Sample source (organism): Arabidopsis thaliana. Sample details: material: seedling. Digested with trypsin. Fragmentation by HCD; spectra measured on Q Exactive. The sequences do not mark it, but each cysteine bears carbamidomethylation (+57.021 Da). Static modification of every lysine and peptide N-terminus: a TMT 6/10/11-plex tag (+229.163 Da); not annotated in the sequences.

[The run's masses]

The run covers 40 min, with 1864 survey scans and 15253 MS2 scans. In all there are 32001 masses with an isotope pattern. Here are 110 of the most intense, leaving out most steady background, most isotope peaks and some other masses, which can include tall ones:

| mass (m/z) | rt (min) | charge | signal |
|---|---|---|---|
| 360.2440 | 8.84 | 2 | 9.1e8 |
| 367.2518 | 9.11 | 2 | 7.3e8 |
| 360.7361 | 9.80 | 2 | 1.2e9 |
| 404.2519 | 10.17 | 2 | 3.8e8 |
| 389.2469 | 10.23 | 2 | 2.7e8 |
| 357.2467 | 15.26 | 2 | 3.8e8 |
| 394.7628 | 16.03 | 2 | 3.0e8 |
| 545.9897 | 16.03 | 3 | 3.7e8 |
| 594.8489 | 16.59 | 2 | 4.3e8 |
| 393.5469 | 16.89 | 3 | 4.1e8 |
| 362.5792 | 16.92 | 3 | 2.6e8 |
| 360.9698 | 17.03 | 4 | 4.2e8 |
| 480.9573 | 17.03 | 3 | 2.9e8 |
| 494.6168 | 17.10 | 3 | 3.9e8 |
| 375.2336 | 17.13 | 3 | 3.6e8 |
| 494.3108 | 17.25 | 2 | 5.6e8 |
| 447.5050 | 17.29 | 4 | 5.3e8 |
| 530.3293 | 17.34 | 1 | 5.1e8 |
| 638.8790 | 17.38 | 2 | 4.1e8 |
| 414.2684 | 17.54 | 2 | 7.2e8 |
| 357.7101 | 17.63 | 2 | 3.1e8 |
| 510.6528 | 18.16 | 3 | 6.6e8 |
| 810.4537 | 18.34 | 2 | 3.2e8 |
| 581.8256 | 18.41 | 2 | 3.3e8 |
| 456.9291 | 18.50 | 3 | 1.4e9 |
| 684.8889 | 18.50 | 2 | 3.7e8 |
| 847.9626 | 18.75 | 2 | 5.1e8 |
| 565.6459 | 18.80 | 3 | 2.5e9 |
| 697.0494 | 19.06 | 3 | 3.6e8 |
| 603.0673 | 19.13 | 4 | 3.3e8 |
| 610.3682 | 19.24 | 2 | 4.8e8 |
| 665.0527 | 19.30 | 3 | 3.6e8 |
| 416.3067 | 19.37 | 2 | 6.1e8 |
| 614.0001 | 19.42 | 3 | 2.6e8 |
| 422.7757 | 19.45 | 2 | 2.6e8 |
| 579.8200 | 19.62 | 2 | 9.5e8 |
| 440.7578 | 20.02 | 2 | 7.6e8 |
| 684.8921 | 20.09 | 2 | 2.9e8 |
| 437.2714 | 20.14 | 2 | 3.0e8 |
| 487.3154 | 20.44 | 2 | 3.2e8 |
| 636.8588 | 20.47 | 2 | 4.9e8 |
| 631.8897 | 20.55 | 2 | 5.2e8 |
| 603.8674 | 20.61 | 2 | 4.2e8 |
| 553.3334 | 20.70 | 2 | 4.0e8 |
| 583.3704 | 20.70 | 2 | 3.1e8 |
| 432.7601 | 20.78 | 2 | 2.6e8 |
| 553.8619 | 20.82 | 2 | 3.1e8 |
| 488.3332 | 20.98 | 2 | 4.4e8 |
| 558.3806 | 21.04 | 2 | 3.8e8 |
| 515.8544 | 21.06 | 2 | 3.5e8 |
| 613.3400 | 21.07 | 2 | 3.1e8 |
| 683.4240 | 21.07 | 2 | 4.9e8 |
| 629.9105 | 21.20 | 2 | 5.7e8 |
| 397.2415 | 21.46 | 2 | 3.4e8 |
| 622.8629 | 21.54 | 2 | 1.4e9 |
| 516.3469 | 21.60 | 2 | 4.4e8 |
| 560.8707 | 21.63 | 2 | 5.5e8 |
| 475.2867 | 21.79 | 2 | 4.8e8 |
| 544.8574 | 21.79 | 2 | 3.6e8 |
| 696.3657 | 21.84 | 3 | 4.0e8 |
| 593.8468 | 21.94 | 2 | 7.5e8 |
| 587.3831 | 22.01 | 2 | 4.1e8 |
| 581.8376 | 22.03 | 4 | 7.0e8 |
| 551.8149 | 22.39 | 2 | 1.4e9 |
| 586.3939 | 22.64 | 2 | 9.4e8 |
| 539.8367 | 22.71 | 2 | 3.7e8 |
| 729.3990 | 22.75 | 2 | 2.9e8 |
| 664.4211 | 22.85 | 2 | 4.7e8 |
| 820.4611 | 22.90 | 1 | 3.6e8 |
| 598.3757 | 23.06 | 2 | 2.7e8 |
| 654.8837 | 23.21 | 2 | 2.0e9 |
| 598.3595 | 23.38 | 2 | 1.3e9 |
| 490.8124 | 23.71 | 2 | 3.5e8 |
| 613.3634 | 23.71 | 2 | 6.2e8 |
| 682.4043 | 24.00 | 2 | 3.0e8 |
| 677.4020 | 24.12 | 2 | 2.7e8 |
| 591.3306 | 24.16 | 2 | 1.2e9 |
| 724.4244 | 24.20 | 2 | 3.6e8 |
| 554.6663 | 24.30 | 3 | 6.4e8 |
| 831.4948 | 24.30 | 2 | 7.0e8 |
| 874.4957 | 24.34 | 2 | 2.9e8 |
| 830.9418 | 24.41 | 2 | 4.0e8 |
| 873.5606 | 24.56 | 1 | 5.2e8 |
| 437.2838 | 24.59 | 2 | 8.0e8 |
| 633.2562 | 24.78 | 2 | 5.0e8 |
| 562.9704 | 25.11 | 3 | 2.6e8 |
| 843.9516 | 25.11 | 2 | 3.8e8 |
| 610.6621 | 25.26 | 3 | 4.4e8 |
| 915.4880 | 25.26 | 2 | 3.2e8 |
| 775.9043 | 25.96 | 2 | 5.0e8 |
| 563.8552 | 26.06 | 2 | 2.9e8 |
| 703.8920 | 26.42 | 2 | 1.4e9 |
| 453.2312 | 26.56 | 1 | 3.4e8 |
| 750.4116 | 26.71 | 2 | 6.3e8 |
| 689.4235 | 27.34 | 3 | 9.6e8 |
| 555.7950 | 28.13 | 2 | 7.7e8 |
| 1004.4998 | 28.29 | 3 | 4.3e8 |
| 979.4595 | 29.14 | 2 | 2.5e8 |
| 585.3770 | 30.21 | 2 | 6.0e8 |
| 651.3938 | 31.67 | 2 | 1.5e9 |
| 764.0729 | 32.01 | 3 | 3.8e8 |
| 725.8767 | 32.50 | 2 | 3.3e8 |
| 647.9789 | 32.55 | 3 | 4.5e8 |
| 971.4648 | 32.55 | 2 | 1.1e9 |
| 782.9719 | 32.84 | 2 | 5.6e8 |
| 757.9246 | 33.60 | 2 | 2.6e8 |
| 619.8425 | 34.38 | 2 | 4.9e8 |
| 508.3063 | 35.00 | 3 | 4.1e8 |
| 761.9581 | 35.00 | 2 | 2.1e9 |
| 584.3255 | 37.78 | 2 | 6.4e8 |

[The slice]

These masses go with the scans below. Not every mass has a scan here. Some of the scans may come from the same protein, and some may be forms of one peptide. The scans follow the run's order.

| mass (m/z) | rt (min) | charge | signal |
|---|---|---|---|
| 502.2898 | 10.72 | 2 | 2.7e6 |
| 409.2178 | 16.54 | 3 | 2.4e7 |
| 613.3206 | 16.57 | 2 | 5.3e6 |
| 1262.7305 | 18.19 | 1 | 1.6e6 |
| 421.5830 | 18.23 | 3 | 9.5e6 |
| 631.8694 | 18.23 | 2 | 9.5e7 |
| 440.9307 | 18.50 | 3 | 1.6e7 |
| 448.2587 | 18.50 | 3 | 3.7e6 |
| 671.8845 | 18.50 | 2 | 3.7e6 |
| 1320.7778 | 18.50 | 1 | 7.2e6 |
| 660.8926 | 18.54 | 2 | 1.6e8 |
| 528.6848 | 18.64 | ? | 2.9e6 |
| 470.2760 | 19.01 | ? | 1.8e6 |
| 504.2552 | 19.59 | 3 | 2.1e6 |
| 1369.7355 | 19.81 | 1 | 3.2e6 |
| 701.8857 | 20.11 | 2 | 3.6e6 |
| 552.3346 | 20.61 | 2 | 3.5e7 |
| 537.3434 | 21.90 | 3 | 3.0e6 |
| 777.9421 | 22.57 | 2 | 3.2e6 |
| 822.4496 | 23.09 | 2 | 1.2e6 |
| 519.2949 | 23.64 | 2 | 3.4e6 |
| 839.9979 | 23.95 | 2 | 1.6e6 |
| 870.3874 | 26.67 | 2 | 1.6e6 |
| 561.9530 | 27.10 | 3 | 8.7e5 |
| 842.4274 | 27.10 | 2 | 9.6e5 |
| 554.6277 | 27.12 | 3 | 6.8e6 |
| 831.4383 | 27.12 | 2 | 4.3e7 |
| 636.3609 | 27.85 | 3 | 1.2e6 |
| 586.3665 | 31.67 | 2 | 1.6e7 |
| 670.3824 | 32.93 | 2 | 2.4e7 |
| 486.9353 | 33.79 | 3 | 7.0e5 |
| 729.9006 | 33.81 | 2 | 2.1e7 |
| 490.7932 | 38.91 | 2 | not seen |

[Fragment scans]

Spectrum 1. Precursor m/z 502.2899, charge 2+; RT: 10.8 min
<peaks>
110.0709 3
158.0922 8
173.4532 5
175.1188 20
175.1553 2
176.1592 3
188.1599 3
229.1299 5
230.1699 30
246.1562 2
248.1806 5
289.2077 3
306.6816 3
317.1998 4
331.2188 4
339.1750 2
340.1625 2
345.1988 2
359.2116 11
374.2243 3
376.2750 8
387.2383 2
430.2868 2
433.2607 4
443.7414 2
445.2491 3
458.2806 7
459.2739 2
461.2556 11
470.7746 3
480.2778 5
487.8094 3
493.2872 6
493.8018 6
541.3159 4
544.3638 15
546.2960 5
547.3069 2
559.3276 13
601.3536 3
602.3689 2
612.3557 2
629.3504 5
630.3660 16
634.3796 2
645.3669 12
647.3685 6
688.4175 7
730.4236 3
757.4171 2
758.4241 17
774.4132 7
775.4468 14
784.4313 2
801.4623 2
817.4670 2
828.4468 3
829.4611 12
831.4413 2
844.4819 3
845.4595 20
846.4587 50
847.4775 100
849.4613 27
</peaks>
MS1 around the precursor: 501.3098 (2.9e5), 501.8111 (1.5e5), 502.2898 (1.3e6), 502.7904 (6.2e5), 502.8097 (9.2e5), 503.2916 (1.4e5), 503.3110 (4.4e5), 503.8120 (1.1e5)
Annotation:
* 175.1188 = y1+ +R
* 246.1562 = y2+ +A
* 445.2491 = y4+ +AQ
* 546.2960 = y5+ +T
* 645.3669 = y6+ +V
* 359.2116 = b1+ +E
* 458.2806 = b2+ +V
* 559.3276 = b3+ +T
* 630.3660 = b4+ +A
* 758.4241 = b5+ +Q
* 829.4611 = b6+ +A
* 158.0922 = y1-NH3+
* 229.1299 = y2-NH3+
* 541.3159 = b3-H2O+
* 612.3557 = b4-H2O+
* 331.2188 = a1+
* 430.2868 = a2+
* 602.3689 = a4+
* 730.4236 = a5+
* 801.4623 = a6+
* 493.2872 = precursor-H2O++
* 230.1699 = cleaved tag
Candidate: EVTAQAR
Confidence: near certain, 99%

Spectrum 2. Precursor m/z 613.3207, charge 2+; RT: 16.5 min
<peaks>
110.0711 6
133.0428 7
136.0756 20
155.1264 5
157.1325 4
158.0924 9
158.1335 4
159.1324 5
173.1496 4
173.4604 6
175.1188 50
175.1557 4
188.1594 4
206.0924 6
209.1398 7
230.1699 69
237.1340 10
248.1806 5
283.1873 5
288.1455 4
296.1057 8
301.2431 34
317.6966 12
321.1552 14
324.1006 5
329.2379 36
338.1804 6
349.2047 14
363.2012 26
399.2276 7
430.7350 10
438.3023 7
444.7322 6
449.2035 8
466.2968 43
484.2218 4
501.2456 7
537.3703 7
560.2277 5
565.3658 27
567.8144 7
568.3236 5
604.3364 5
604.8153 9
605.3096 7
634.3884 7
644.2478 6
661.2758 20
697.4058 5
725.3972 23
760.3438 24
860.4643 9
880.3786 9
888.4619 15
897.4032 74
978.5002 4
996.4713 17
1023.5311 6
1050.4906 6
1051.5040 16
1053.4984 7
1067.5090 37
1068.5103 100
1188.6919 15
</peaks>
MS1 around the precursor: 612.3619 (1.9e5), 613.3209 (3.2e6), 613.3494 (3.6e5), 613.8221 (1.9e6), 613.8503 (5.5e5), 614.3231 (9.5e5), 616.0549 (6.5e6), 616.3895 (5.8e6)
Annotation:
* 175.1188 = y1+ +R
* 338.1804 = y2+ +Y
* 501.2456 = y3+ +Y
* 661.2758 = y4+ +C
* 760.3438 = y5+ +V
* 897.4032 = y6+ +H
* 449.2035 = y6++
* 329.2379 = b1+ +V
* 466.2968 = b2+ +H
* 565.3658 = b3+ +V
* 725.3972 = b4+ +C
* 363.2012 = b4++
* 888.4619 = b5+ +Y
* 444.7322 = b5++
* 158.0924 = y1-NH3+
* 321.1552 = y2-NH3+
* 484.2218 = y3-NH3+
* 644.2478 = y4-NH3+
* 880.3786 = y6-NH3+
* 301.2431 = a1+
* 438.3023 = a2+
* 537.3703 = a3+
* 697.4058 = a4+
* 860.4643 = a5+
* 209.1398 = int HV-CO
* 237.1340 = int HV
* 296.1057 = int CY-CO
* 324.1006 = int CY
* 560.2277 = int HVCY
* 110.0711 = imm. H
* 133.0428 = imm. C(cam)
* 136.0756 = imm. Y
* 230.1699 = cleaved tag
Candidate: VHVCYYR
Confidence: near certain, 99%

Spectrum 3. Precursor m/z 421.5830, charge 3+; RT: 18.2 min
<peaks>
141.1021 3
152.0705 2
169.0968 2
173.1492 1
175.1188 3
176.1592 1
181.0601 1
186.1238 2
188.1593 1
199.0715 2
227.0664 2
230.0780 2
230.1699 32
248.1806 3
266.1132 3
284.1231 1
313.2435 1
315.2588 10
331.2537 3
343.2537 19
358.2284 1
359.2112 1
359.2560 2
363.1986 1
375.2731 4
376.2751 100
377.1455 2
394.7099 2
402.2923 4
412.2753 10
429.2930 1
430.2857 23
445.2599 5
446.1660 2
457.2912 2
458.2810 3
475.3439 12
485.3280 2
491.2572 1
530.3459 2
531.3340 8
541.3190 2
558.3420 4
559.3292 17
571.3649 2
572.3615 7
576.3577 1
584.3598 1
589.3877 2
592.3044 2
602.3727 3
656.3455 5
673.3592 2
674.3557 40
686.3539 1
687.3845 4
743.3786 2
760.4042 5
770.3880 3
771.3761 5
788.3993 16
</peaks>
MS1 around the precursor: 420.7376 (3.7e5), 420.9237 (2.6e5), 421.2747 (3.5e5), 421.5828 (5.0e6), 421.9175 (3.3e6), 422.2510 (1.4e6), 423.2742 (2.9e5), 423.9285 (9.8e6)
Annotation:
* 376.2751 = y1+ +K
* 475.3439 = y2+ +V
* 589.3877 = y3+ +N
* 343.2537 = b1+ +L
* 430.2857 = b2+ +S
* 559.3292 = b3+ +E
* 674.3557 = b4+ +D
* 788.3993 = b5+ +N
* 572.3615 = y3-NH3+
* 687.3845 = y4-NH3+
* 412.2753 = b2-H2O+
* 541.3190 = b3-H2O+
* 656.3455 = b4-H2O+
* 770.3880 = b5-H2O+
* 771.3761 = b5-NH3+
* 315.2588 = a1+
* 402.2923 = a2+
* 531.3340 = a3+
* 760.4042 = a5+
* 230.0780 = int DN
* 230.1699 = cleaved tag
Candidate: LSEDNVK
Confidence: near certain, 98%

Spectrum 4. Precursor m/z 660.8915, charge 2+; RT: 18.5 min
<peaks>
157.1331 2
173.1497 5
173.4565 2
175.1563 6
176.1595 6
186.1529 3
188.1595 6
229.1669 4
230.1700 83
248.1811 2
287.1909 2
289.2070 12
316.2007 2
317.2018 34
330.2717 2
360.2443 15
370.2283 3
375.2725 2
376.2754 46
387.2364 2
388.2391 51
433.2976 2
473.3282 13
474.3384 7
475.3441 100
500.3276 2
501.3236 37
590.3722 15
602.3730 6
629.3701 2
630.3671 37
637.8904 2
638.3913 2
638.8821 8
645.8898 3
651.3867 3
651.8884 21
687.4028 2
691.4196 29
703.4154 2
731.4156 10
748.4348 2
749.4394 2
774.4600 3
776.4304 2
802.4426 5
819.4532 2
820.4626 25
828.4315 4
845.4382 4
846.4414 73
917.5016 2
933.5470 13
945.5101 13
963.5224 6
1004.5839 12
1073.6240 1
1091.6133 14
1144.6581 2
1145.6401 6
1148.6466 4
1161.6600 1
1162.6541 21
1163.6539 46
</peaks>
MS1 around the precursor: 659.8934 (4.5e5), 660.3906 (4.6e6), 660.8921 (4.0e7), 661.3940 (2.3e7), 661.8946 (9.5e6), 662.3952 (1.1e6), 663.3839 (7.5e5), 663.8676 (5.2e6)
Annotation:
* 376.2754 = y1+ +K
* 475.3441 = y2+ +V
* 590.3722 = y3+ +D
* 691.4196 = y4+ +T
* 820.4626 = y5+ +E
* 933.5470 = y6+ +I
* 1004.5839 = y7+ +A
* 317.2018 = b1+ +S
* 388.2391 = b2+ +A
* 501.3236 = b3+ +I
* 630.3671 = b4+ +E
* 731.4156 = b5+ +T
* 846.4414 = b6+ +D
* 945.5101 = b7+ +V
* 370.2283 = b2-H2O+
* 828.4315 = b6-H2O+
* 289.2070 = a1+
* 360.2443 = a2+
* 473.3282 = a3+
* 602.3730 = a4+
* 703.4154 = a5+
* 651.8884 = precursor-H2O++
* 230.1700 = cleaved tag
Candidate: SAIETDVK
Confidence: near certain, 99%

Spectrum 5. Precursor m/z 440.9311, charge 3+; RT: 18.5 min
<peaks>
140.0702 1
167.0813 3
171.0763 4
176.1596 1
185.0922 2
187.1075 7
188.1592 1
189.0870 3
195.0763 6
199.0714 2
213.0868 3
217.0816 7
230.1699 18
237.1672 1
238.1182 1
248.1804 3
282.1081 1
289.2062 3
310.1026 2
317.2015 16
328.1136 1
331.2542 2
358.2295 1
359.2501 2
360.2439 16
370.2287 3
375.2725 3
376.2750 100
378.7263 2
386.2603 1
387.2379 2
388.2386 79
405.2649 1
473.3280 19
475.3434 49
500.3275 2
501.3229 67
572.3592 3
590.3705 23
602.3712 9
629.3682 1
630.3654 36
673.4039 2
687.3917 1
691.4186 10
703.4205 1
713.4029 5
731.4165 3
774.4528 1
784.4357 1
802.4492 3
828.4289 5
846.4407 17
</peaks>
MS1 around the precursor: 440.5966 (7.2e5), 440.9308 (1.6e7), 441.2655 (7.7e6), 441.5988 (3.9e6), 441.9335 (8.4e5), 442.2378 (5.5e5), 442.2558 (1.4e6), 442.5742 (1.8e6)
The same neutral mass as scan 4, in a different charge state and at about the same time. The peaks in common include that scan's b3+, b4+, b5+, b6+, y1+, y2+, y3+ and y4+.
Annotation:
* 376.2750 = y1+ +K
* 475.3434 = y2+ +V
* 590.3705 = y3+ +D
* 691.4186 = y4+ +T
* 317.2015 = b1+ +S
* 388.2386 = b2+ +A
* 501.3229 = b3+ +I
* 630.3654 = b4+ +E
* 731.4165 = b5+ +T
* 846.4407 = b6+ +D
* 359.2501 = y1-NH3+
* 572.3592 = y3-H2O+
* 673.4039 = y4-H2O+
* 802.4492 = y5-H2O+
* 370.2287 = b2-H2O+
* 713.4029 = b5-H2O+
* 828.4289 = b6-H2O+
* 289.2062 = a1+
* 360.2439 = a2+
* 473.3280 = a3+
* 602.3712 = a4+
* 703.4205 = a5+
* 189.0870 = int TD-CO
* 199.0714 = int TD-H2O
* 217.0816 = int TD
* 230.1699 = cleaved tag
Candidate: SAIETDVK
Confidence: near certain, 99%

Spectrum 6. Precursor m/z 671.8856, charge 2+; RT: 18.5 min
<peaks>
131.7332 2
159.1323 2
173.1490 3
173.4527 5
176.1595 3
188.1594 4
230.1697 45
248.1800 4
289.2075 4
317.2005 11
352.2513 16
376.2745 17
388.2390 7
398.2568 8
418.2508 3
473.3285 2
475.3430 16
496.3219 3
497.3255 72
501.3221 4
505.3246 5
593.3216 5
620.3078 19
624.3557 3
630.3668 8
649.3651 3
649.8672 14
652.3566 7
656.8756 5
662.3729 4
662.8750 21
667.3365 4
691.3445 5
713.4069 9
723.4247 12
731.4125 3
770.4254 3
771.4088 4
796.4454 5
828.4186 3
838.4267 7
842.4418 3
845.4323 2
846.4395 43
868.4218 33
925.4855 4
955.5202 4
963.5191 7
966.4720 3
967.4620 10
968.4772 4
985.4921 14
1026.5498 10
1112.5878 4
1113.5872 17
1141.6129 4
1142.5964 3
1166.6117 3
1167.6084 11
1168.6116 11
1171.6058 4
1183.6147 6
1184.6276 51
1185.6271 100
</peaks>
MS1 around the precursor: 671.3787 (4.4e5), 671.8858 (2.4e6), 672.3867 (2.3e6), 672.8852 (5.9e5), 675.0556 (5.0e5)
Against scan 5, this peptide measures about 21.99 Da heavier. The peaks in common include scan 5's b1+, b2+, b3+, b4+, b5+, y1+ and y2+. Shifted by that mass: that scan's b6+ to 868.4218.
Annotation:
* 376.2745 = y1+ +K
* 475.3430 = y2+ +V
* 842.4418 = y5+ +ETD(+21.98)
* 955.5202 = y6+ +I
* 317.2005 = b1+ +S
* 388.2390 = b2+ +A
* 501.3221 = b3+ +I
* 630.3668 = b4+ +E
* 731.4125 = b5+ +T
* 868.4218 = b6+ +D(+21.98)
* 289.2075 = a1+
* 473.3285 = a3+
* 662.8750 = precursor-H2O++
* 230.1697 = cleaved tag
Candidate: SAIETDVK + a sodium ion in place of a proton (+21.982 Da) (site open)
Confidence: very likely, 90%

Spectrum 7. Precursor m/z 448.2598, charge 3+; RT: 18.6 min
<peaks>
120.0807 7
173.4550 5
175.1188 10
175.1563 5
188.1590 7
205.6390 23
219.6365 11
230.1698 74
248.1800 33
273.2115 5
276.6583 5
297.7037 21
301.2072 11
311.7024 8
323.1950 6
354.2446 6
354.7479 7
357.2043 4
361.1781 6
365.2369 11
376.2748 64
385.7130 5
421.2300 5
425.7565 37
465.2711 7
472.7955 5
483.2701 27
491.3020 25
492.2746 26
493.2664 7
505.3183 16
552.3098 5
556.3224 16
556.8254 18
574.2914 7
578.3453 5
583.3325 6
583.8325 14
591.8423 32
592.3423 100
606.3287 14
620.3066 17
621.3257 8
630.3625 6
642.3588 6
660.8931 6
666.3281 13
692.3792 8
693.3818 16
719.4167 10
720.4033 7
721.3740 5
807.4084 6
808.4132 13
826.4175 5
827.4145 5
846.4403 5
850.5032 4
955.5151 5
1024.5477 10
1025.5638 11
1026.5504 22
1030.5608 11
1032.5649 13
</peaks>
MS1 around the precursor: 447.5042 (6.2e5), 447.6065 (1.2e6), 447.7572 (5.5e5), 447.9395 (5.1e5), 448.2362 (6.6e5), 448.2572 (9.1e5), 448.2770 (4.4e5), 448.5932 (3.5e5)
Annotation: -
Candidate: unidentified

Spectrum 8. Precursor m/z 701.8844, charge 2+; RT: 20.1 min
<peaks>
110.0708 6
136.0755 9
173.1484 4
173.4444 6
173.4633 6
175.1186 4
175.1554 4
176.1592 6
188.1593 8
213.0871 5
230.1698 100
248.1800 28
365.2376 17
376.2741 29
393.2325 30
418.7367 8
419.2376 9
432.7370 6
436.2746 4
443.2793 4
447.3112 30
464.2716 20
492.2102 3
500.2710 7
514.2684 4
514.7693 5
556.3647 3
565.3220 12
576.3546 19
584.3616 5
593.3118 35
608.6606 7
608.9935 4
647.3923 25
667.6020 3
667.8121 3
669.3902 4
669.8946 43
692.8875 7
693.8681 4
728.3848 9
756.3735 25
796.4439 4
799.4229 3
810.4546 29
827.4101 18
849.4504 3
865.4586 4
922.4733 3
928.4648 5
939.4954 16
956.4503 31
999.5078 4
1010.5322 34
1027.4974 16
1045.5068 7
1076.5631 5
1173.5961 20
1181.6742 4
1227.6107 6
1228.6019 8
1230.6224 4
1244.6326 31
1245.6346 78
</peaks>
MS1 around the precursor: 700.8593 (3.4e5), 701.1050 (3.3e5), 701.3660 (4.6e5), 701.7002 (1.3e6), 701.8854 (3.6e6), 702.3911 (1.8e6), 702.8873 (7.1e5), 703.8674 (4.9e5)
Annotation:
* 376.2741 = y1+ +K
* 447.3112 = y2+ +A
* 576.3546 = y3+ +E
* 647.3923 = y4+ +A
* 810.4546 = y5+ +Y
* 939.4954 = y6+ +E
* 1010.5322 = y7+ +A
* 393.2325 = b1+ +Y
* 464.2716 = b2+ +A
* 593.3118 = b3+ +E
* 756.3735 = b4+ +Y
* 827.4101 = b5+ +A
* 956.4503 = b6+ +E
* 1027.4974 = b7+ +A
* 922.4733 = y6-NH3+
* 365.2376 = a1+
* 436.2746 = a2+
* 565.3220 = a3+
* 728.3848 = a4+
* 928.4648 = a6+
* 136.0755 = imm. Y
* 230.1698 = cleaved tag
Candidate: YAEYAEAK
Confidence: near certain, 99%

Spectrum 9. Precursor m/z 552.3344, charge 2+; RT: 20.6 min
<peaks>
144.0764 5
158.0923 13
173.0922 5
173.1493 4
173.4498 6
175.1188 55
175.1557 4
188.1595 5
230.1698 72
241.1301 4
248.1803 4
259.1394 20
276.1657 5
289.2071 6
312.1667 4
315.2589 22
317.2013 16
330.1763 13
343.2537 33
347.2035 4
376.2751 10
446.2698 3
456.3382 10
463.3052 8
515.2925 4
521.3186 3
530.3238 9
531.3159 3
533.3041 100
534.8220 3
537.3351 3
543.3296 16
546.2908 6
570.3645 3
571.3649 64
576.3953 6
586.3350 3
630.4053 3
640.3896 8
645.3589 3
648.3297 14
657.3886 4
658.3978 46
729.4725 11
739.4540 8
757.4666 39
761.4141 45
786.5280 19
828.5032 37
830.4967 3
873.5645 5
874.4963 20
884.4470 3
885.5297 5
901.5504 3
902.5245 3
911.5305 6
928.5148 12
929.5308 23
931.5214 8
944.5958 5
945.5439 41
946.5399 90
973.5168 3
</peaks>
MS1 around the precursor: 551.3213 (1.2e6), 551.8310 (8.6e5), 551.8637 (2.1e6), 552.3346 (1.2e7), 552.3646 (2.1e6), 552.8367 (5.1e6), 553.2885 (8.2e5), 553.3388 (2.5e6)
Annotation:
* 175.1188 = y1+ +R
* 276.1657 = y2+ +T
* 347.2035 = y3+ +A
* 446.2698 = y4+ +V
* 533.3041 = y5+ +S
* 648.3297 = y6+ +D
* 761.4141 = y7+ +I
* 343.2537 = b1+ +I
* 456.3382 = b2+ +I
* 571.3649 = b3+ +D
* 658.3978 = b4+ +S
* 757.4666 = b5+ +V
* 828.5032 = b6+ +A
* 158.0923 = y1-NH3+
* 259.1394 = y2-NH3+
* 330.1763 = y3-NH3+
* 515.2925 = y5-H2O+
* 640.3896 = b4-H2O+
* 739.4540 = b5-H2O+
* 911.5305 = b7-H2O+
* 315.2589 = a1+
* 630.4053 = a4+
* 729.4725 = a5+
* 543.3296 = precursor-H2O++
* 173.0922 = int AT
* 230.1698 = cleaved tag
Candidate: IIDSVATR
Confidence: near certain, 99%

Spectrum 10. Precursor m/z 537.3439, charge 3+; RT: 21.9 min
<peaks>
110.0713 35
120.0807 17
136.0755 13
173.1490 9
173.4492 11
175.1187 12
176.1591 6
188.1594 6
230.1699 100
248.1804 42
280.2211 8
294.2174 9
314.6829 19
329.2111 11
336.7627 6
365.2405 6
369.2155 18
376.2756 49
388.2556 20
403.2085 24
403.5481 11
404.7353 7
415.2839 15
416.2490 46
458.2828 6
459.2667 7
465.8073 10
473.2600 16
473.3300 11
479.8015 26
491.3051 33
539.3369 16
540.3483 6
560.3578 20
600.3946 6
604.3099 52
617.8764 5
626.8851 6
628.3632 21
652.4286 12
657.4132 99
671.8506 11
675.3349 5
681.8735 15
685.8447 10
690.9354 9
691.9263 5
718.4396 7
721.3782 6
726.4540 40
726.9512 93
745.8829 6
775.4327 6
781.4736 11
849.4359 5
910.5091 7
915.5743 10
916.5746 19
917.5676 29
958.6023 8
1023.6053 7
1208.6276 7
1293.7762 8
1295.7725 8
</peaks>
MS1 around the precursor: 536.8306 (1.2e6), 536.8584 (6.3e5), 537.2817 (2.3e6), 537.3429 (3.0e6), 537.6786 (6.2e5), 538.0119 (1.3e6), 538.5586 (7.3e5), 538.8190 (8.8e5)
Annotation:
* 376.2756 = y1+ +K
* 539.3369 = y2+ +Y
* 652.4286 = y3+ +L
* 781.4736 = y4+ +E
* 910.5091 = y5+ +E
* 1023.6053 = y6+ +I
* 294.2174 = b1++ +K
* 415.2839 = b3++ +IE
* 958.6023 = b4+ +E
* 479.8015 = b4++
* 617.8764 = b6++ +LY
* 136.0755 = imm. Y
* 230.1699 = cleaved tag
Candidate: KIEELYK
Confidence: very likely, 95%

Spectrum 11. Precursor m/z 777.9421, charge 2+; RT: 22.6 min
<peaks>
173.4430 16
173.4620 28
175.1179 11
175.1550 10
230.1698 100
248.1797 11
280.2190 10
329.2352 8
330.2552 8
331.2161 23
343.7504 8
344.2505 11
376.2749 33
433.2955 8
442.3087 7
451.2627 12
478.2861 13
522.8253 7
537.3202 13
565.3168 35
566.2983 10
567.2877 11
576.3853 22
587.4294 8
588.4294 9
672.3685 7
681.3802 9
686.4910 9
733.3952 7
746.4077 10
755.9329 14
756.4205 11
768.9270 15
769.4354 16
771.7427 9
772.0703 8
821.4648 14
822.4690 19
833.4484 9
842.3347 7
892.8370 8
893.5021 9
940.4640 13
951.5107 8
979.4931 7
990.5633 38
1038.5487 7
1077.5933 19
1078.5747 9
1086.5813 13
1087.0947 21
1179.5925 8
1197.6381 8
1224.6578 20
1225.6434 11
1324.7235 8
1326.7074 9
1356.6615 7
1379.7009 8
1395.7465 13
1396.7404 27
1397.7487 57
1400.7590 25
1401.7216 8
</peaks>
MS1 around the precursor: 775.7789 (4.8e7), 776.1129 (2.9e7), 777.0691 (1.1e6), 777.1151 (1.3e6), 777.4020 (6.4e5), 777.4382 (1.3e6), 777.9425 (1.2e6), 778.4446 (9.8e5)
Annotation:
* 376.2749 = y1+ +K
* 576.3853 = y3+ +SL
* 893.5021 = y6+ +STE
* 990.5633 = y7+ +P
* 1077.5933 = y8+ +S
* 1224.6578 = y9+ +F
* 331.2161 = b1+ +T
* 478.2861 = b2+ +F
* 565.3168 = b3+ +S
* 979.4931 = b7+
* 1179.5925 = b9+ +SL
* 537.3202 = a3+
* 768.9270 = precursor-H2O++
* 769.4354 = precursor-NH3++
* 230.1698 = cleaved tag
Candidate: TFSPSTESLK
Confidence: near certain, 99%

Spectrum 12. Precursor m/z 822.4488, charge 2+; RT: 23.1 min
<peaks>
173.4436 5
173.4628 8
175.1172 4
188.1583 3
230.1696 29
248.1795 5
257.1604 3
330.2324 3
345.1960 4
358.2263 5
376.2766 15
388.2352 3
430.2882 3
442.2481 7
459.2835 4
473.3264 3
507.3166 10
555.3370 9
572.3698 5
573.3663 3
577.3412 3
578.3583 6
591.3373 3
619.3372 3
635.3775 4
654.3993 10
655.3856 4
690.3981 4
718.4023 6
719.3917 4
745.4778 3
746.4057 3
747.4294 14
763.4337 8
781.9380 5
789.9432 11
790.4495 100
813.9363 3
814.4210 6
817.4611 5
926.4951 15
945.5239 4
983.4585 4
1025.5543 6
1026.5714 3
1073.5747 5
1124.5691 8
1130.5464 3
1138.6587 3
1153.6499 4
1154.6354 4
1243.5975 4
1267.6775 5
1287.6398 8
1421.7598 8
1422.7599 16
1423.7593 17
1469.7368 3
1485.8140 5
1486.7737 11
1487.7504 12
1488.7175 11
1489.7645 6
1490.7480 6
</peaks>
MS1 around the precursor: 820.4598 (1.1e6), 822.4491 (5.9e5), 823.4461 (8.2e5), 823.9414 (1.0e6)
Annotation:
* 376.2766 = y1+ +K
* 507.3166 = y2+ +M
* 635.3775 = y3+ +Q
* 763.4337 = y4+ +Q
* 926.4951 = y5+ +Y
* 1025.5543 = y6+ +V
* 1138.6587 = y7+ +L
* 1267.6775 = y8+ +E
* 619.3372 = b3+ +M(+15.99)EL
* 718.4023 = b4+ +V
* 746.4057 = y4-NH3+
* 442.2481 = b2-CH4SO+
* 555.3370 = b3-CH4SO+
* 654.3993 = b4-CH4SO+
* 817.4611 = b5-CH4SO+
* 945.5239 = b6-CH4SO+
* 591.3373 = a3+
* 790.4495 = precursor-CH4SO++
* 813.9363 = precursor-NH3++
* 230.1696 = cleaved tag
Candidate: M(+15.99)ELVYQQMK
Confidence: near certain, 99%

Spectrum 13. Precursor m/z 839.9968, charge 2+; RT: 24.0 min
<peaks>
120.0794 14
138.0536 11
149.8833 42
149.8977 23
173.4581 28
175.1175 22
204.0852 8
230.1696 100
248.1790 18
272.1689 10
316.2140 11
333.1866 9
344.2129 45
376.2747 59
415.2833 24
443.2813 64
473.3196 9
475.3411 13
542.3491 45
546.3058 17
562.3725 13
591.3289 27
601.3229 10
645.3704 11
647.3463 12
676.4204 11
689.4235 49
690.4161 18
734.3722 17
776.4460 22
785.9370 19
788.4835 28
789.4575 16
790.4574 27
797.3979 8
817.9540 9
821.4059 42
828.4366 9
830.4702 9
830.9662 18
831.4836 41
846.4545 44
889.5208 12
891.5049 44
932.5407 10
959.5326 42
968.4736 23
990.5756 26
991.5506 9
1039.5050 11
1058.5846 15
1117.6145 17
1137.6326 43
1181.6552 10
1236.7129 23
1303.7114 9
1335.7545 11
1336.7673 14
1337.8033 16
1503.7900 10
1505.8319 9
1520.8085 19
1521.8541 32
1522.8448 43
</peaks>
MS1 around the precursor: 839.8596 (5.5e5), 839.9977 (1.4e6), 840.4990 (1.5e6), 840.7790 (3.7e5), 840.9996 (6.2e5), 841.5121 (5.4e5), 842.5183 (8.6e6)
Annotation:
* 376.2747 = y1+ +K
* 475.3411 = y2+ +V
* 562.3725 = y3+ +S
* 676.4204 = y4+ +N
* 790.4574 = y5+ +N
* 891.5049 = y6+ +T
* 990.5756 = y7+ +V
* 1137.6326 = y8+ +F
* 1236.7129 = y9+ +V
* 344.2129 = b1+ +N
* 443.2813 = b2+ +V
* 542.3491 = b3+ +V
* 689.4235 = b4+ +F
* 788.4835 = b5+ +V
* 889.5208 = b6+ +T
* 1117.6145 = b8+ +NN
* 1303.7114 = b10+ +SV
* 316.2140 = a1+
* 415.2833 = a2+
* 831.4836 = precursor-NH3++
* 120.0794 = imm. F
* 230.1696 = cleaved tag
Candidate: NVVFVTNNSVK
Confidence: near certain, 99%

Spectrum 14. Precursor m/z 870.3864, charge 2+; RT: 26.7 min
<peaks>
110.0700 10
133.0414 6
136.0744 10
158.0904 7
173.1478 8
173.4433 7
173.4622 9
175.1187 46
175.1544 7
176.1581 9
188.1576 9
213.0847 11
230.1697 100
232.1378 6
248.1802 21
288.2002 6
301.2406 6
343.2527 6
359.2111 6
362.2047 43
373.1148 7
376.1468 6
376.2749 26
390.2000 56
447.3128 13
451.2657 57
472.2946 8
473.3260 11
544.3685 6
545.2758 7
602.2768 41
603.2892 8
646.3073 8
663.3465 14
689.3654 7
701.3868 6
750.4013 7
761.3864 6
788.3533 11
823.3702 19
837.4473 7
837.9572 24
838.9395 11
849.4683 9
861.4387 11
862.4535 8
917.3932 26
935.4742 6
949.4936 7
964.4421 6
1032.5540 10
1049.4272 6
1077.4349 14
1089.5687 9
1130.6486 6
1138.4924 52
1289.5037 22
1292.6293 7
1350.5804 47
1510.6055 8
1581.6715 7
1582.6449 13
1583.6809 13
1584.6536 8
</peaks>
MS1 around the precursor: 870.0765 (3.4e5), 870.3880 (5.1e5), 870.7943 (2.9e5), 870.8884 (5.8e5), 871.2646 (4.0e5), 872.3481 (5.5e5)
Annotation:
* 175.1187 = y1+ +R
* 288.2002 = y2+ +L
* 451.2657 = y3+ +Y
* 663.3465 = y5+ +PD
* 823.3702 = y6+ +C
* 1138.4924 = y8+ +WE
* 1350.5804 = y10+ +PD
* 390.2000 = b1+ +C
* 602.2768 = b3+ +PD
* 788.3533 = b4+ +W
* 917.3932 = b5+ +E
* 1077.4349 = b6+ +C
* 1289.5037 = b8+ +PD
* 158.0904 = y1-NH3+
* 646.3073 = y5-NH3+
* 362.2047 = a1+
* 1049.4272 = a6+
* 213.0847 = int PD
* 373.1148 = int CPD
* 376.1468 = int PDY
* 133.0414 = imm. C(cam)
* 136.0744 = imm. Y
* 230.1697 = cleaved tag
Candidate: CPDWECPDYLR
Confidence: near certain, 99%

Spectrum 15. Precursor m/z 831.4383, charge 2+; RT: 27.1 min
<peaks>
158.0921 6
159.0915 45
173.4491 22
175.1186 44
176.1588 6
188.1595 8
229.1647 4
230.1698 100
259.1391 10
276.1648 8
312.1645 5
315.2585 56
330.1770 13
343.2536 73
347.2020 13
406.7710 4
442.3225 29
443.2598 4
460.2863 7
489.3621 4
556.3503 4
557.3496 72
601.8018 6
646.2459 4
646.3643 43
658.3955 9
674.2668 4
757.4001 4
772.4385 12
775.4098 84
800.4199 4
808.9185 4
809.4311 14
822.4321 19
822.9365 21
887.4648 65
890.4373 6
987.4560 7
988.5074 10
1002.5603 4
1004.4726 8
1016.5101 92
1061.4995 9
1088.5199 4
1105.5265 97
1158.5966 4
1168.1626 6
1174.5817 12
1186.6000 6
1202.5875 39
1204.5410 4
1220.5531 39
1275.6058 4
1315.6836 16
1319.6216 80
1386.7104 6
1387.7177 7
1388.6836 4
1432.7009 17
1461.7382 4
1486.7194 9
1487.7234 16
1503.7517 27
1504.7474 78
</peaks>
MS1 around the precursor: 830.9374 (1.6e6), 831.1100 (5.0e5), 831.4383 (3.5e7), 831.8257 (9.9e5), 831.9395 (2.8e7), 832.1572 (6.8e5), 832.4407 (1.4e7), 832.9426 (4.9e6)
Annotation:
* 175.1186 = y1+ +R
* 276.1648 = y2+ +T
* 347.2020 = y3+ +A
* 460.2863 = y4+ +I
* 646.3643 = y5+ +W
* 775.4098 = y6+ +E
* 890.4373 = y7+ +D
* 1004.4726 = y8+ +N
* 1105.5265 = y9+ +T
* 1220.5531 = y10+ +D
* 1319.6216 = y11+ +V
* 343.2536 = b1+ +I
* 442.3225 = b2+ +V
* 557.3496 = b3+ +D
* 658.3955 = b4+ +T
* 772.4385 = b5+ +N
* 887.4648 = b6+ +D
* 1016.5101 = b7+ +E
* 1202.5875 = b8+ +W
* 1315.6836 = b9+ +I
* 1386.7104 = b10+ +A
* 158.0921 = y1-NH3+
* 259.1391 = y2-NH3+
* 330.1770 = y3-NH3+
* 443.2598 = y4-NH3+
* 757.4001 = y6-H2O+
* 987.4560 = y8-NH3+
* 315.2585 = a1+
* 988.5074 = a7+
* 822.4321 = precursor-H2O++
* 159.0915 = imm. W
* 230.1698 = cleaved tag
* 822.9365 = precursor-H2O++ iso1
* 1387.7177 = b10+ iso1
Candidate: IVDTNDEWIATR
Confidence: near certain, 99%

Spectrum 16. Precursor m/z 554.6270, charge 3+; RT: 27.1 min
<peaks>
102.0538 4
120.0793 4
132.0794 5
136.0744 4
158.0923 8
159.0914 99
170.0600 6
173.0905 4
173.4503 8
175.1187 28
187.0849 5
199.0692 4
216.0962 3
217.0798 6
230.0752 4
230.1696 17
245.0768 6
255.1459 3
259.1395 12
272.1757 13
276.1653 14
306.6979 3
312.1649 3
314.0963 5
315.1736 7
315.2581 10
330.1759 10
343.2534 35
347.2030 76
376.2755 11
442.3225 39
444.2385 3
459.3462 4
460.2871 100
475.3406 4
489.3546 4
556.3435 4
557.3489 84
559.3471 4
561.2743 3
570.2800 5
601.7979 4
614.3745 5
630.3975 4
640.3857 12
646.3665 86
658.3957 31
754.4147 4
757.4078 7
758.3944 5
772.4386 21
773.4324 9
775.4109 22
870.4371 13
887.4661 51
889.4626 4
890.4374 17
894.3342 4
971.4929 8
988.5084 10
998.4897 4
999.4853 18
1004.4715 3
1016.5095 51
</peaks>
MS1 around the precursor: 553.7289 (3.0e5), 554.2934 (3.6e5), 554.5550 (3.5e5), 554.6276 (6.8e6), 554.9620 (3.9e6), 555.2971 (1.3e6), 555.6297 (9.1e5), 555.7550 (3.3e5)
The same neutral mass as scan 15, at another charge and at about the same time. Shared peaks include scan 15's y1+, y2+, y3+, y4+, y5+, y6+, y7+ and y8+.
Annotation:
* 175.1187 = y1+ +R
* 276.1653 = y2+ +T
* 347.2030 = y3+ +A
* 460.2871 = y4+ +I
* 646.3665 = y5+ +W
* 775.4109 = y6+ +E
* 890.4374 = y7+ +D
* 1004.4715 = y8+ +N
* 343.2534 = b1+ +I
* 442.3225 = b2+ +V
* 557.3489 = b3+ +D
* 658.3957 = b4+ +T
* 772.4386 = b5+ +N
* 887.4661 = b6+ +D
* 1016.5095 = b7+ +E
* 158.0923 = y1-NH3+
* 259.1395 = y2-NH3+
* 330.1759 = y3-NH3+
* 315.1736 = y5-NH3++
* 640.3857 = b4-H2O+
* 870.4371 = b6-NH3+
* 998.4897 = b7-H2O+
* 999.4853 = b7-NH3+
* 315.2581 = a1+
* 630.3975 = a4+
* 988.5084 = a7+
* 173.0905 = int AT
* 199.0692 = int DT-H2O
* 216.0962 = int TN
* 217.0798 = int DT
* 230.0752 = int ND
* 245.0768 = int DE
* 102.0538 = imm. E
* 159.0914 = imm. W
* 230.1696 = cleaved tag
Candidate: IVDTNDEWIATR
Confidence: near certain, 99%

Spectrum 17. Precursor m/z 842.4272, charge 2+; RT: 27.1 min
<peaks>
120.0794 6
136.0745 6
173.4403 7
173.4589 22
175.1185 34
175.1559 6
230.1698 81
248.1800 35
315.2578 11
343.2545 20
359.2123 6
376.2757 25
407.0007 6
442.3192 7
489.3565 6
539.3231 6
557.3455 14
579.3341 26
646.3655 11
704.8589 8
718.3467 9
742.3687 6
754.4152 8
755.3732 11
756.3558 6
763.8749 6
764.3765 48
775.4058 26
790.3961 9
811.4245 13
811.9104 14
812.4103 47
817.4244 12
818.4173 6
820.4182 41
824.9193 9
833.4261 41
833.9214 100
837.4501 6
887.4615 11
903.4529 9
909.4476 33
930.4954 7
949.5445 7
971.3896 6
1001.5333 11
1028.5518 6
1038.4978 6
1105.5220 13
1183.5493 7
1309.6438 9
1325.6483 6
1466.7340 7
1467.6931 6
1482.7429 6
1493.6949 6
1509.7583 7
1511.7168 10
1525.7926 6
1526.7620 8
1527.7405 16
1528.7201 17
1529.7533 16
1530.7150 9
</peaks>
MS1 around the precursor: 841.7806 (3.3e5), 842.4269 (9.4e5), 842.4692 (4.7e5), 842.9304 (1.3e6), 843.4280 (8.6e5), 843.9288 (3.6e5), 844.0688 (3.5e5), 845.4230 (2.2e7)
Relative to scan 15, this peptide measures about 21.98 Da heavier. Shared peaks include that scan's b1+, b2+, y1+, y5+, y6+ and y9+. Moved by the same mass: that scan's b3+ to 579.3341, b6+ to 909.4476, b7+ to 1038.4978.
Annotation:
* 175.1185 = y1+ +R
* 646.3655 = y5+
* 775.4058 = y6+ +E
* 1105.5220 = y9+ +TND
* 343.2545 = b1+ +I
* 442.3192 = b2+ +V
* 579.3341 = b3+ +D(+21.98)
* 909.4476 = b6+ +TND
* 1038.4978 = b7+ +E
* 1509.7583 = b11+
* 315.2578 = a1+
* 833.4261 = precursor-H2O++
* 833.9214 = precursor-NH3++
* 230.1698 = cleaved tag
Candidate: IVDTNDEWIATR, carrying a sodium ion in place of a proton (+21.982 Da) at an undetermined site
Confidence: very likely, 90%

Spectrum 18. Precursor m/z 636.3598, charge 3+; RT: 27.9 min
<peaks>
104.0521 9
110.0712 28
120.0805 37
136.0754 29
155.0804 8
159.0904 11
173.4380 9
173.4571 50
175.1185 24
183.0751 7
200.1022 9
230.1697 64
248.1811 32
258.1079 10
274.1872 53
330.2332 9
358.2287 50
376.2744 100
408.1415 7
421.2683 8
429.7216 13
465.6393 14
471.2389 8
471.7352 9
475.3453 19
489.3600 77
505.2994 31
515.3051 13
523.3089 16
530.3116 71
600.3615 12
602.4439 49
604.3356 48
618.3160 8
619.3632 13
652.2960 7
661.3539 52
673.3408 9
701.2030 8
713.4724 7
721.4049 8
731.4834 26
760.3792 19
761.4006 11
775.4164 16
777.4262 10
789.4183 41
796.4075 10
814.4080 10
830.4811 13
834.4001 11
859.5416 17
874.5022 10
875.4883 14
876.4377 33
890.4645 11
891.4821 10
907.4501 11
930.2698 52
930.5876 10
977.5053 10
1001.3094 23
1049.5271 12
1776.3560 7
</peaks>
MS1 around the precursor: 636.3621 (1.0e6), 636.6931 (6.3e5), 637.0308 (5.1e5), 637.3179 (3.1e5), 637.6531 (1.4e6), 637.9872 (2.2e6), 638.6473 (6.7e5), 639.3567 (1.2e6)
Annotation:
* 376.2744 = y1+ +K
* 489.3600 = y2+ +L
* 602.4439 = y3+ +L
* 731.4834 = y4+ +E
* 859.5416 = y5+ +Q
* 930.5876 = y6+ +A
* 530.3116 = b4+
* 661.3539 = b5+ +M
* 789.4183 = b6+ +Q
* 876.4377 = b7+ +S
* 977.5053 = b8+ +T
* 713.4724 = y4-H2O+
* 421.2683 = y5-H2O++
* 104.0521 = imm. M
* 230.1697 = cleaved tag
Candidate: ATGAMQSTAQELLK
Confidence: near certain, 99%

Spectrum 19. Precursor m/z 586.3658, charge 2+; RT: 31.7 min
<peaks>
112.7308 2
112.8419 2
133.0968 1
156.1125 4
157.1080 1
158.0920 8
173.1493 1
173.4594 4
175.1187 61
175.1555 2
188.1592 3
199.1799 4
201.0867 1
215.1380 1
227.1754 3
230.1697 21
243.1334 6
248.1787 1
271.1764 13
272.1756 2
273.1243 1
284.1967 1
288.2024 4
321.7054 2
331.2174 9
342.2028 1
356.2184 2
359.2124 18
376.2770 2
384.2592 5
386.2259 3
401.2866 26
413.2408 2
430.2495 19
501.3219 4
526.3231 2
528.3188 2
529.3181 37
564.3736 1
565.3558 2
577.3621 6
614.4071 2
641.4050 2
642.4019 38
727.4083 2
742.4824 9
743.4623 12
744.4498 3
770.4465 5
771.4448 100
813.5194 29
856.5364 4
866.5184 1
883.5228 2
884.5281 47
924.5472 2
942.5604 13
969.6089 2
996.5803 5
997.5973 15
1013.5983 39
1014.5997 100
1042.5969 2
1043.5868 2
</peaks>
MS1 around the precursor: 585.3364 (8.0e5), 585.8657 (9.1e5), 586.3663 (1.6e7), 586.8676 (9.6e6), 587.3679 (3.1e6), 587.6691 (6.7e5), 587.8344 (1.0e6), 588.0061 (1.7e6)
Annotation:
* 175.1187 = y1+ +R
* 288.2024 = y2+ +L
* 401.2866 = y3+ +L
* 742.4824 = y6+ +VLE
* 813.5194 = y7+ +A
* 359.2124 = b1+ +E
* 430.2495 = b2+ +A
* 529.3181 = b3+ +V
* 642.4019 = b4+ +L
* 771.4448 = b5+ +E
* 884.5281 = b6+ +L
* 157.1080 = y1-H2O+
* 158.0920 = y1-NH3+
* 271.1764 = y2-NH3+
* 384.2592 = y3-NH3+
* 866.5184 = b6-H2O+
* 331.2174 = a1+
* 501.3219 = a3+
* 614.4071 = a4+
* 856.5364 = a6+
* 577.3621 = precursor-H2O++
* 199.1799 = int LL-CO
* 215.1380 = int LE-CO
* 227.1754 = int LL
* 243.1334 = int LE
* 284.1967 = int AVL
* 342.2028 = int VLE
* 356.2184 = int LEL
* 413.2408 = int AVLE
* 230.1697 = cleaved tag
Candidate: EAVLELLR
Confidence: near certain, 99%

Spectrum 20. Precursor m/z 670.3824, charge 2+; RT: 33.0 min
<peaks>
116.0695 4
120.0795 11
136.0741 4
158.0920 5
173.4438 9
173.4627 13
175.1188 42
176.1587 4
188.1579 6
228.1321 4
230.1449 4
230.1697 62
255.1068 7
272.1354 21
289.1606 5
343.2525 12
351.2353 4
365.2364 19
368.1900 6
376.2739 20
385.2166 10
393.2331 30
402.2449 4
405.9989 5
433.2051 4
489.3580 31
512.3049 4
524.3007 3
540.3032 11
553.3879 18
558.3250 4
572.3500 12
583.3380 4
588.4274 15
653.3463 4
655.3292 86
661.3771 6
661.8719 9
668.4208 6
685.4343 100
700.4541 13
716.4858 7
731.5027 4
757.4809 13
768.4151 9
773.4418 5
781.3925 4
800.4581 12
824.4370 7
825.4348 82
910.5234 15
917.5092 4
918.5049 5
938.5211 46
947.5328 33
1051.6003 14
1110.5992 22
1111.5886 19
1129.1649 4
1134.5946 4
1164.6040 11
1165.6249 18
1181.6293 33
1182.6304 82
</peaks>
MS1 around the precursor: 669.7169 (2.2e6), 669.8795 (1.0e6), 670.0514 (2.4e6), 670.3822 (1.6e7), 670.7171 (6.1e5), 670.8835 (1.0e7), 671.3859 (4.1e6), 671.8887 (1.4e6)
Annotation:
* 175.1188 = y1+ +R
* 289.1606 = y2+ +N
* 402.2449 = y3+ +L
* 572.3500 = y5+ +GI
* 685.4343 = y6+ +L
* 800.4581 = y7+ +D
* 947.5328 = y8+ +F
* 393.2331 = b1+ +Y
* 540.3032 = b2+ +F
* 655.3292 = b3+ +D
* 768.4151 = b4+ +L
* 825.4348 = b5+ +G
* 938.5211 = b6+ +I
* 1051.6003 = b7+ +L
* 158.0920 = y1-NH3+
* 272.1354 = y2-NH3+
* 385.2166 = y3-NH3+
* 365.2364 = a1+
* 512.3049 = a2+
* 910.5234 = a6+
* 661.3771 = precursor-H2O++
* 661.8719 = precursor-NH3++
* 228.1321 = int LN
* 433.2051 = int FDLG
* 120.0795 = imm. F
* 136.0741 = imm. Y
* 230.1697 = cleaved tag
Candidate: YFDLGILNR
Confidence: near certain, 99%

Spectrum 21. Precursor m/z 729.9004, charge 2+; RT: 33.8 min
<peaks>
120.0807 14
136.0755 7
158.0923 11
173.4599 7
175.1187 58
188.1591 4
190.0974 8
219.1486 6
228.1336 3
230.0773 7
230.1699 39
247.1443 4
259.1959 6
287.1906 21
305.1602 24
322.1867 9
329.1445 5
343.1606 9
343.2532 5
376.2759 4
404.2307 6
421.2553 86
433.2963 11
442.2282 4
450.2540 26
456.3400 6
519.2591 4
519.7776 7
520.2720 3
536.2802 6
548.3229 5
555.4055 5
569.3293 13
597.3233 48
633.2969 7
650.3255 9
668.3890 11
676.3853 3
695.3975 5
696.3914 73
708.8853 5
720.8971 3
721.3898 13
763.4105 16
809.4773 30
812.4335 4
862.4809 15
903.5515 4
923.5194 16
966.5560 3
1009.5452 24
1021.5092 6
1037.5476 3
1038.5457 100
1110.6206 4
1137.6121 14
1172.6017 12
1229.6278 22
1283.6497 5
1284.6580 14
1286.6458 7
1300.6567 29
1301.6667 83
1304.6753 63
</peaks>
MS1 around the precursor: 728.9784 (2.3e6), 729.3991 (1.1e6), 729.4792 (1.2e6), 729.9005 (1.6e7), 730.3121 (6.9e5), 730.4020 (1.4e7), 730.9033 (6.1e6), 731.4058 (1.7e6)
Annotation:
* 175.1187 = y1+ +R
* 322.1867 = y2+ +F
* 421.2553 = y3+ +V
* 536.2802 = y4+ +D
* 650.3255 = y5+ +N
* 763.4105 = y6+ +L
* 862.4809 = y7+ +V
* 1009.5452 = y8+ +F
* 1172.6017 = y9+ +Y
* 287.1906 = b1+ +G
* 450.2540 = b2+ +Y
* 597.3233 = b3+ +F
* 696.3914 = b4+ +V
* 809.4773 = b5+ +L
* 923.5194 = b6+ +N
* 1038.5457 = b7+ +D
* 1137.6121 = b8+ +V
* 158.0923 = y1-NH3+
* 305.1602 = y2-NH3+
* 404.2307 = y3-NH3+
* 519.2591 = y4-NH3+
* 633.2969 = y5-NH3+
* 1021.5092 = b7-NH3+
* 259.1959 = a1+
* 569.3293 = a3+
* 720.8971 = precursor-H2O++
* 721.3898 = precursor-NH3++
* 219.1486 = int FV-CO
* 228.1336 = int LN
* 230.0773 = int ND
* 247.1443 = int FV
* 329.1445 = int NDV
* 343.1606 = int LND
* 442.2282 = int VLND
* 120.0807 = imm. F
* 136.0755 = imm. Y
* 230.1699 = cleaved tag
Candidate: GYFVLNDVFR
Confidence: near certain, 99%

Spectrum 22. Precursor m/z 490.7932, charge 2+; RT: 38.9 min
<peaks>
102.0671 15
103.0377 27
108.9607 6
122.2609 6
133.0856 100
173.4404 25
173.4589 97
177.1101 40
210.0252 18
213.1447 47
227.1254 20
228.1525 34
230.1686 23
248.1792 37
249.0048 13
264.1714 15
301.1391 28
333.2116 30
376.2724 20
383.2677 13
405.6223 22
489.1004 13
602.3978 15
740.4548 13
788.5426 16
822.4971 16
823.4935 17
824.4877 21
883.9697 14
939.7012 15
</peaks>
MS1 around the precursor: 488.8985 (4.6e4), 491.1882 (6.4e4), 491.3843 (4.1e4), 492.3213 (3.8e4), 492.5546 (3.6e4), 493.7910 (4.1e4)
Annotation: -
Candidate: no confident match

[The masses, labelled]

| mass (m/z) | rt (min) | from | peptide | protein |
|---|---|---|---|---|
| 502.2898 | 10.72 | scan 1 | EVTAQAR | NTF2 |
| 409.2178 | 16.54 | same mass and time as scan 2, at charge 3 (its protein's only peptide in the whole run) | VHVCYYR | RPS9B (rests on one peptide) |
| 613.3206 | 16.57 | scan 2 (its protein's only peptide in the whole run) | VHVCYYR | RPS9B (rests on one peptide) |
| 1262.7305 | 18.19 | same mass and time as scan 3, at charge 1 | LSEDNVK | RRF |
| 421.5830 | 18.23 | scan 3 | LSEDNVK | RRF |
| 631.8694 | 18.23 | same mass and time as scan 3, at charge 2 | LSEDNVK | RRF |
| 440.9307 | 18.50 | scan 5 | SAIETDVK | RRF |
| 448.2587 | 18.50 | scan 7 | no label | - |
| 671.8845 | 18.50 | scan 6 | SAIETDVK, carrying a sodium ion in place of a proton (+21.982 Da) at an undetermined site | RRF |
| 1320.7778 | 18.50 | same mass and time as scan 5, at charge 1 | SAIETDVK | RRF |
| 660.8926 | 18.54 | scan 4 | SAIETDVK | RRF |
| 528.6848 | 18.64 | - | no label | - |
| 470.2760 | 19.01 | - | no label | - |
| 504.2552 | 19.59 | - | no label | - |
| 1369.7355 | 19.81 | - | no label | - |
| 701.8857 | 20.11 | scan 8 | YAEYAEAK | SS2 |
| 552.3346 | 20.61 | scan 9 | IIDSVATR | At1g62640 |
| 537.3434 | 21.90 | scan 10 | KIEELYK | RRF |
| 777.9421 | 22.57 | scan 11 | TFSPSTESLK | SS2 |
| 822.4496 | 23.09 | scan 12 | M(+15.99)ELVYQQMK | At1g02150 |
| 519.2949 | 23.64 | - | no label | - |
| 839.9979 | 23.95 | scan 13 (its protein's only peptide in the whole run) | NVVFVTNNSVK | PGLP2 (rests on one peptide) |
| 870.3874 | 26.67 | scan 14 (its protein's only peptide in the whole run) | CPDWECPDYLR | Uncharacterized protein (A0A654GDX4) (rests on one peptide) |
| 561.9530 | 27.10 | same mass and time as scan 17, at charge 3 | IVDTNDEWIATR, carrying a sodium ion in place of a proton (+21.982 Da) at an undetermined site | At1g62640 |
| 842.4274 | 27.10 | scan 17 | IVDTNDEWIATR + a sodium ion in place of a proton (+21.982 Da) (site open) | At1g62640 |
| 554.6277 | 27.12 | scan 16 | IVDTNDEWIATR | At1g62640 |
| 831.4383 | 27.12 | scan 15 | IVDTNDEWIATR | At1g62640 |
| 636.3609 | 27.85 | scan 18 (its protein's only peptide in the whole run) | ATGAMQSTAQELLK | TPR5 (A0A178WG02) (rests on one peptide) |
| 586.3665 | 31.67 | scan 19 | EAVLELLR | At1g02150 |
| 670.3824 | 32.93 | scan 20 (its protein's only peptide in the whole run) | YFDLGILNR | At5g14590 (rests on one peptide) |
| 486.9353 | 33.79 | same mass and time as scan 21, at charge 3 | GYFVLNDVFR | NTF2 |
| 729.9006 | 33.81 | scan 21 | GYFVLNDVFR | NTF2 |
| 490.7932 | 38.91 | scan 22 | no label | - |

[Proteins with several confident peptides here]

- Scans 1 and 21: 2 peptides of Nuclear transport factor 2 (NTF2, Q9FME2). These scans cover residues 121-130 and 136-142 of its 460 residues.
- Scans 3, 4, 5, 6 and 10: 3 peptides of Ribosome-recycling factor, chloroplastic (RRF, Q9M1X0). These scans cover residues 93-100, 238-244 and 260-266 of its 275 residues.
- Scans 8 and 11: 2 peptides of Starch synthase 2, chloroplastic/amyloplastic (SS2, Q9MAC8). These scans cover residues 165-174 and 344-351 of its 792 residues.
- Scans 9, 15, 16 and 17: 2 peptides of Beta-ketoacyl-[acyl-carrier-protein] synthase III, chloroplastic (At1g62640, P49243). These scans cover residues 92-103 and 336-343 of its 404 residues.
- Scans 12 and 19: 2 peptides of Pentatricopeptide repeat-containing protein At1g02150 (At1g02150, Q8LPS6). These scans cover residues 258-266 and 474-481 of its 524 residues.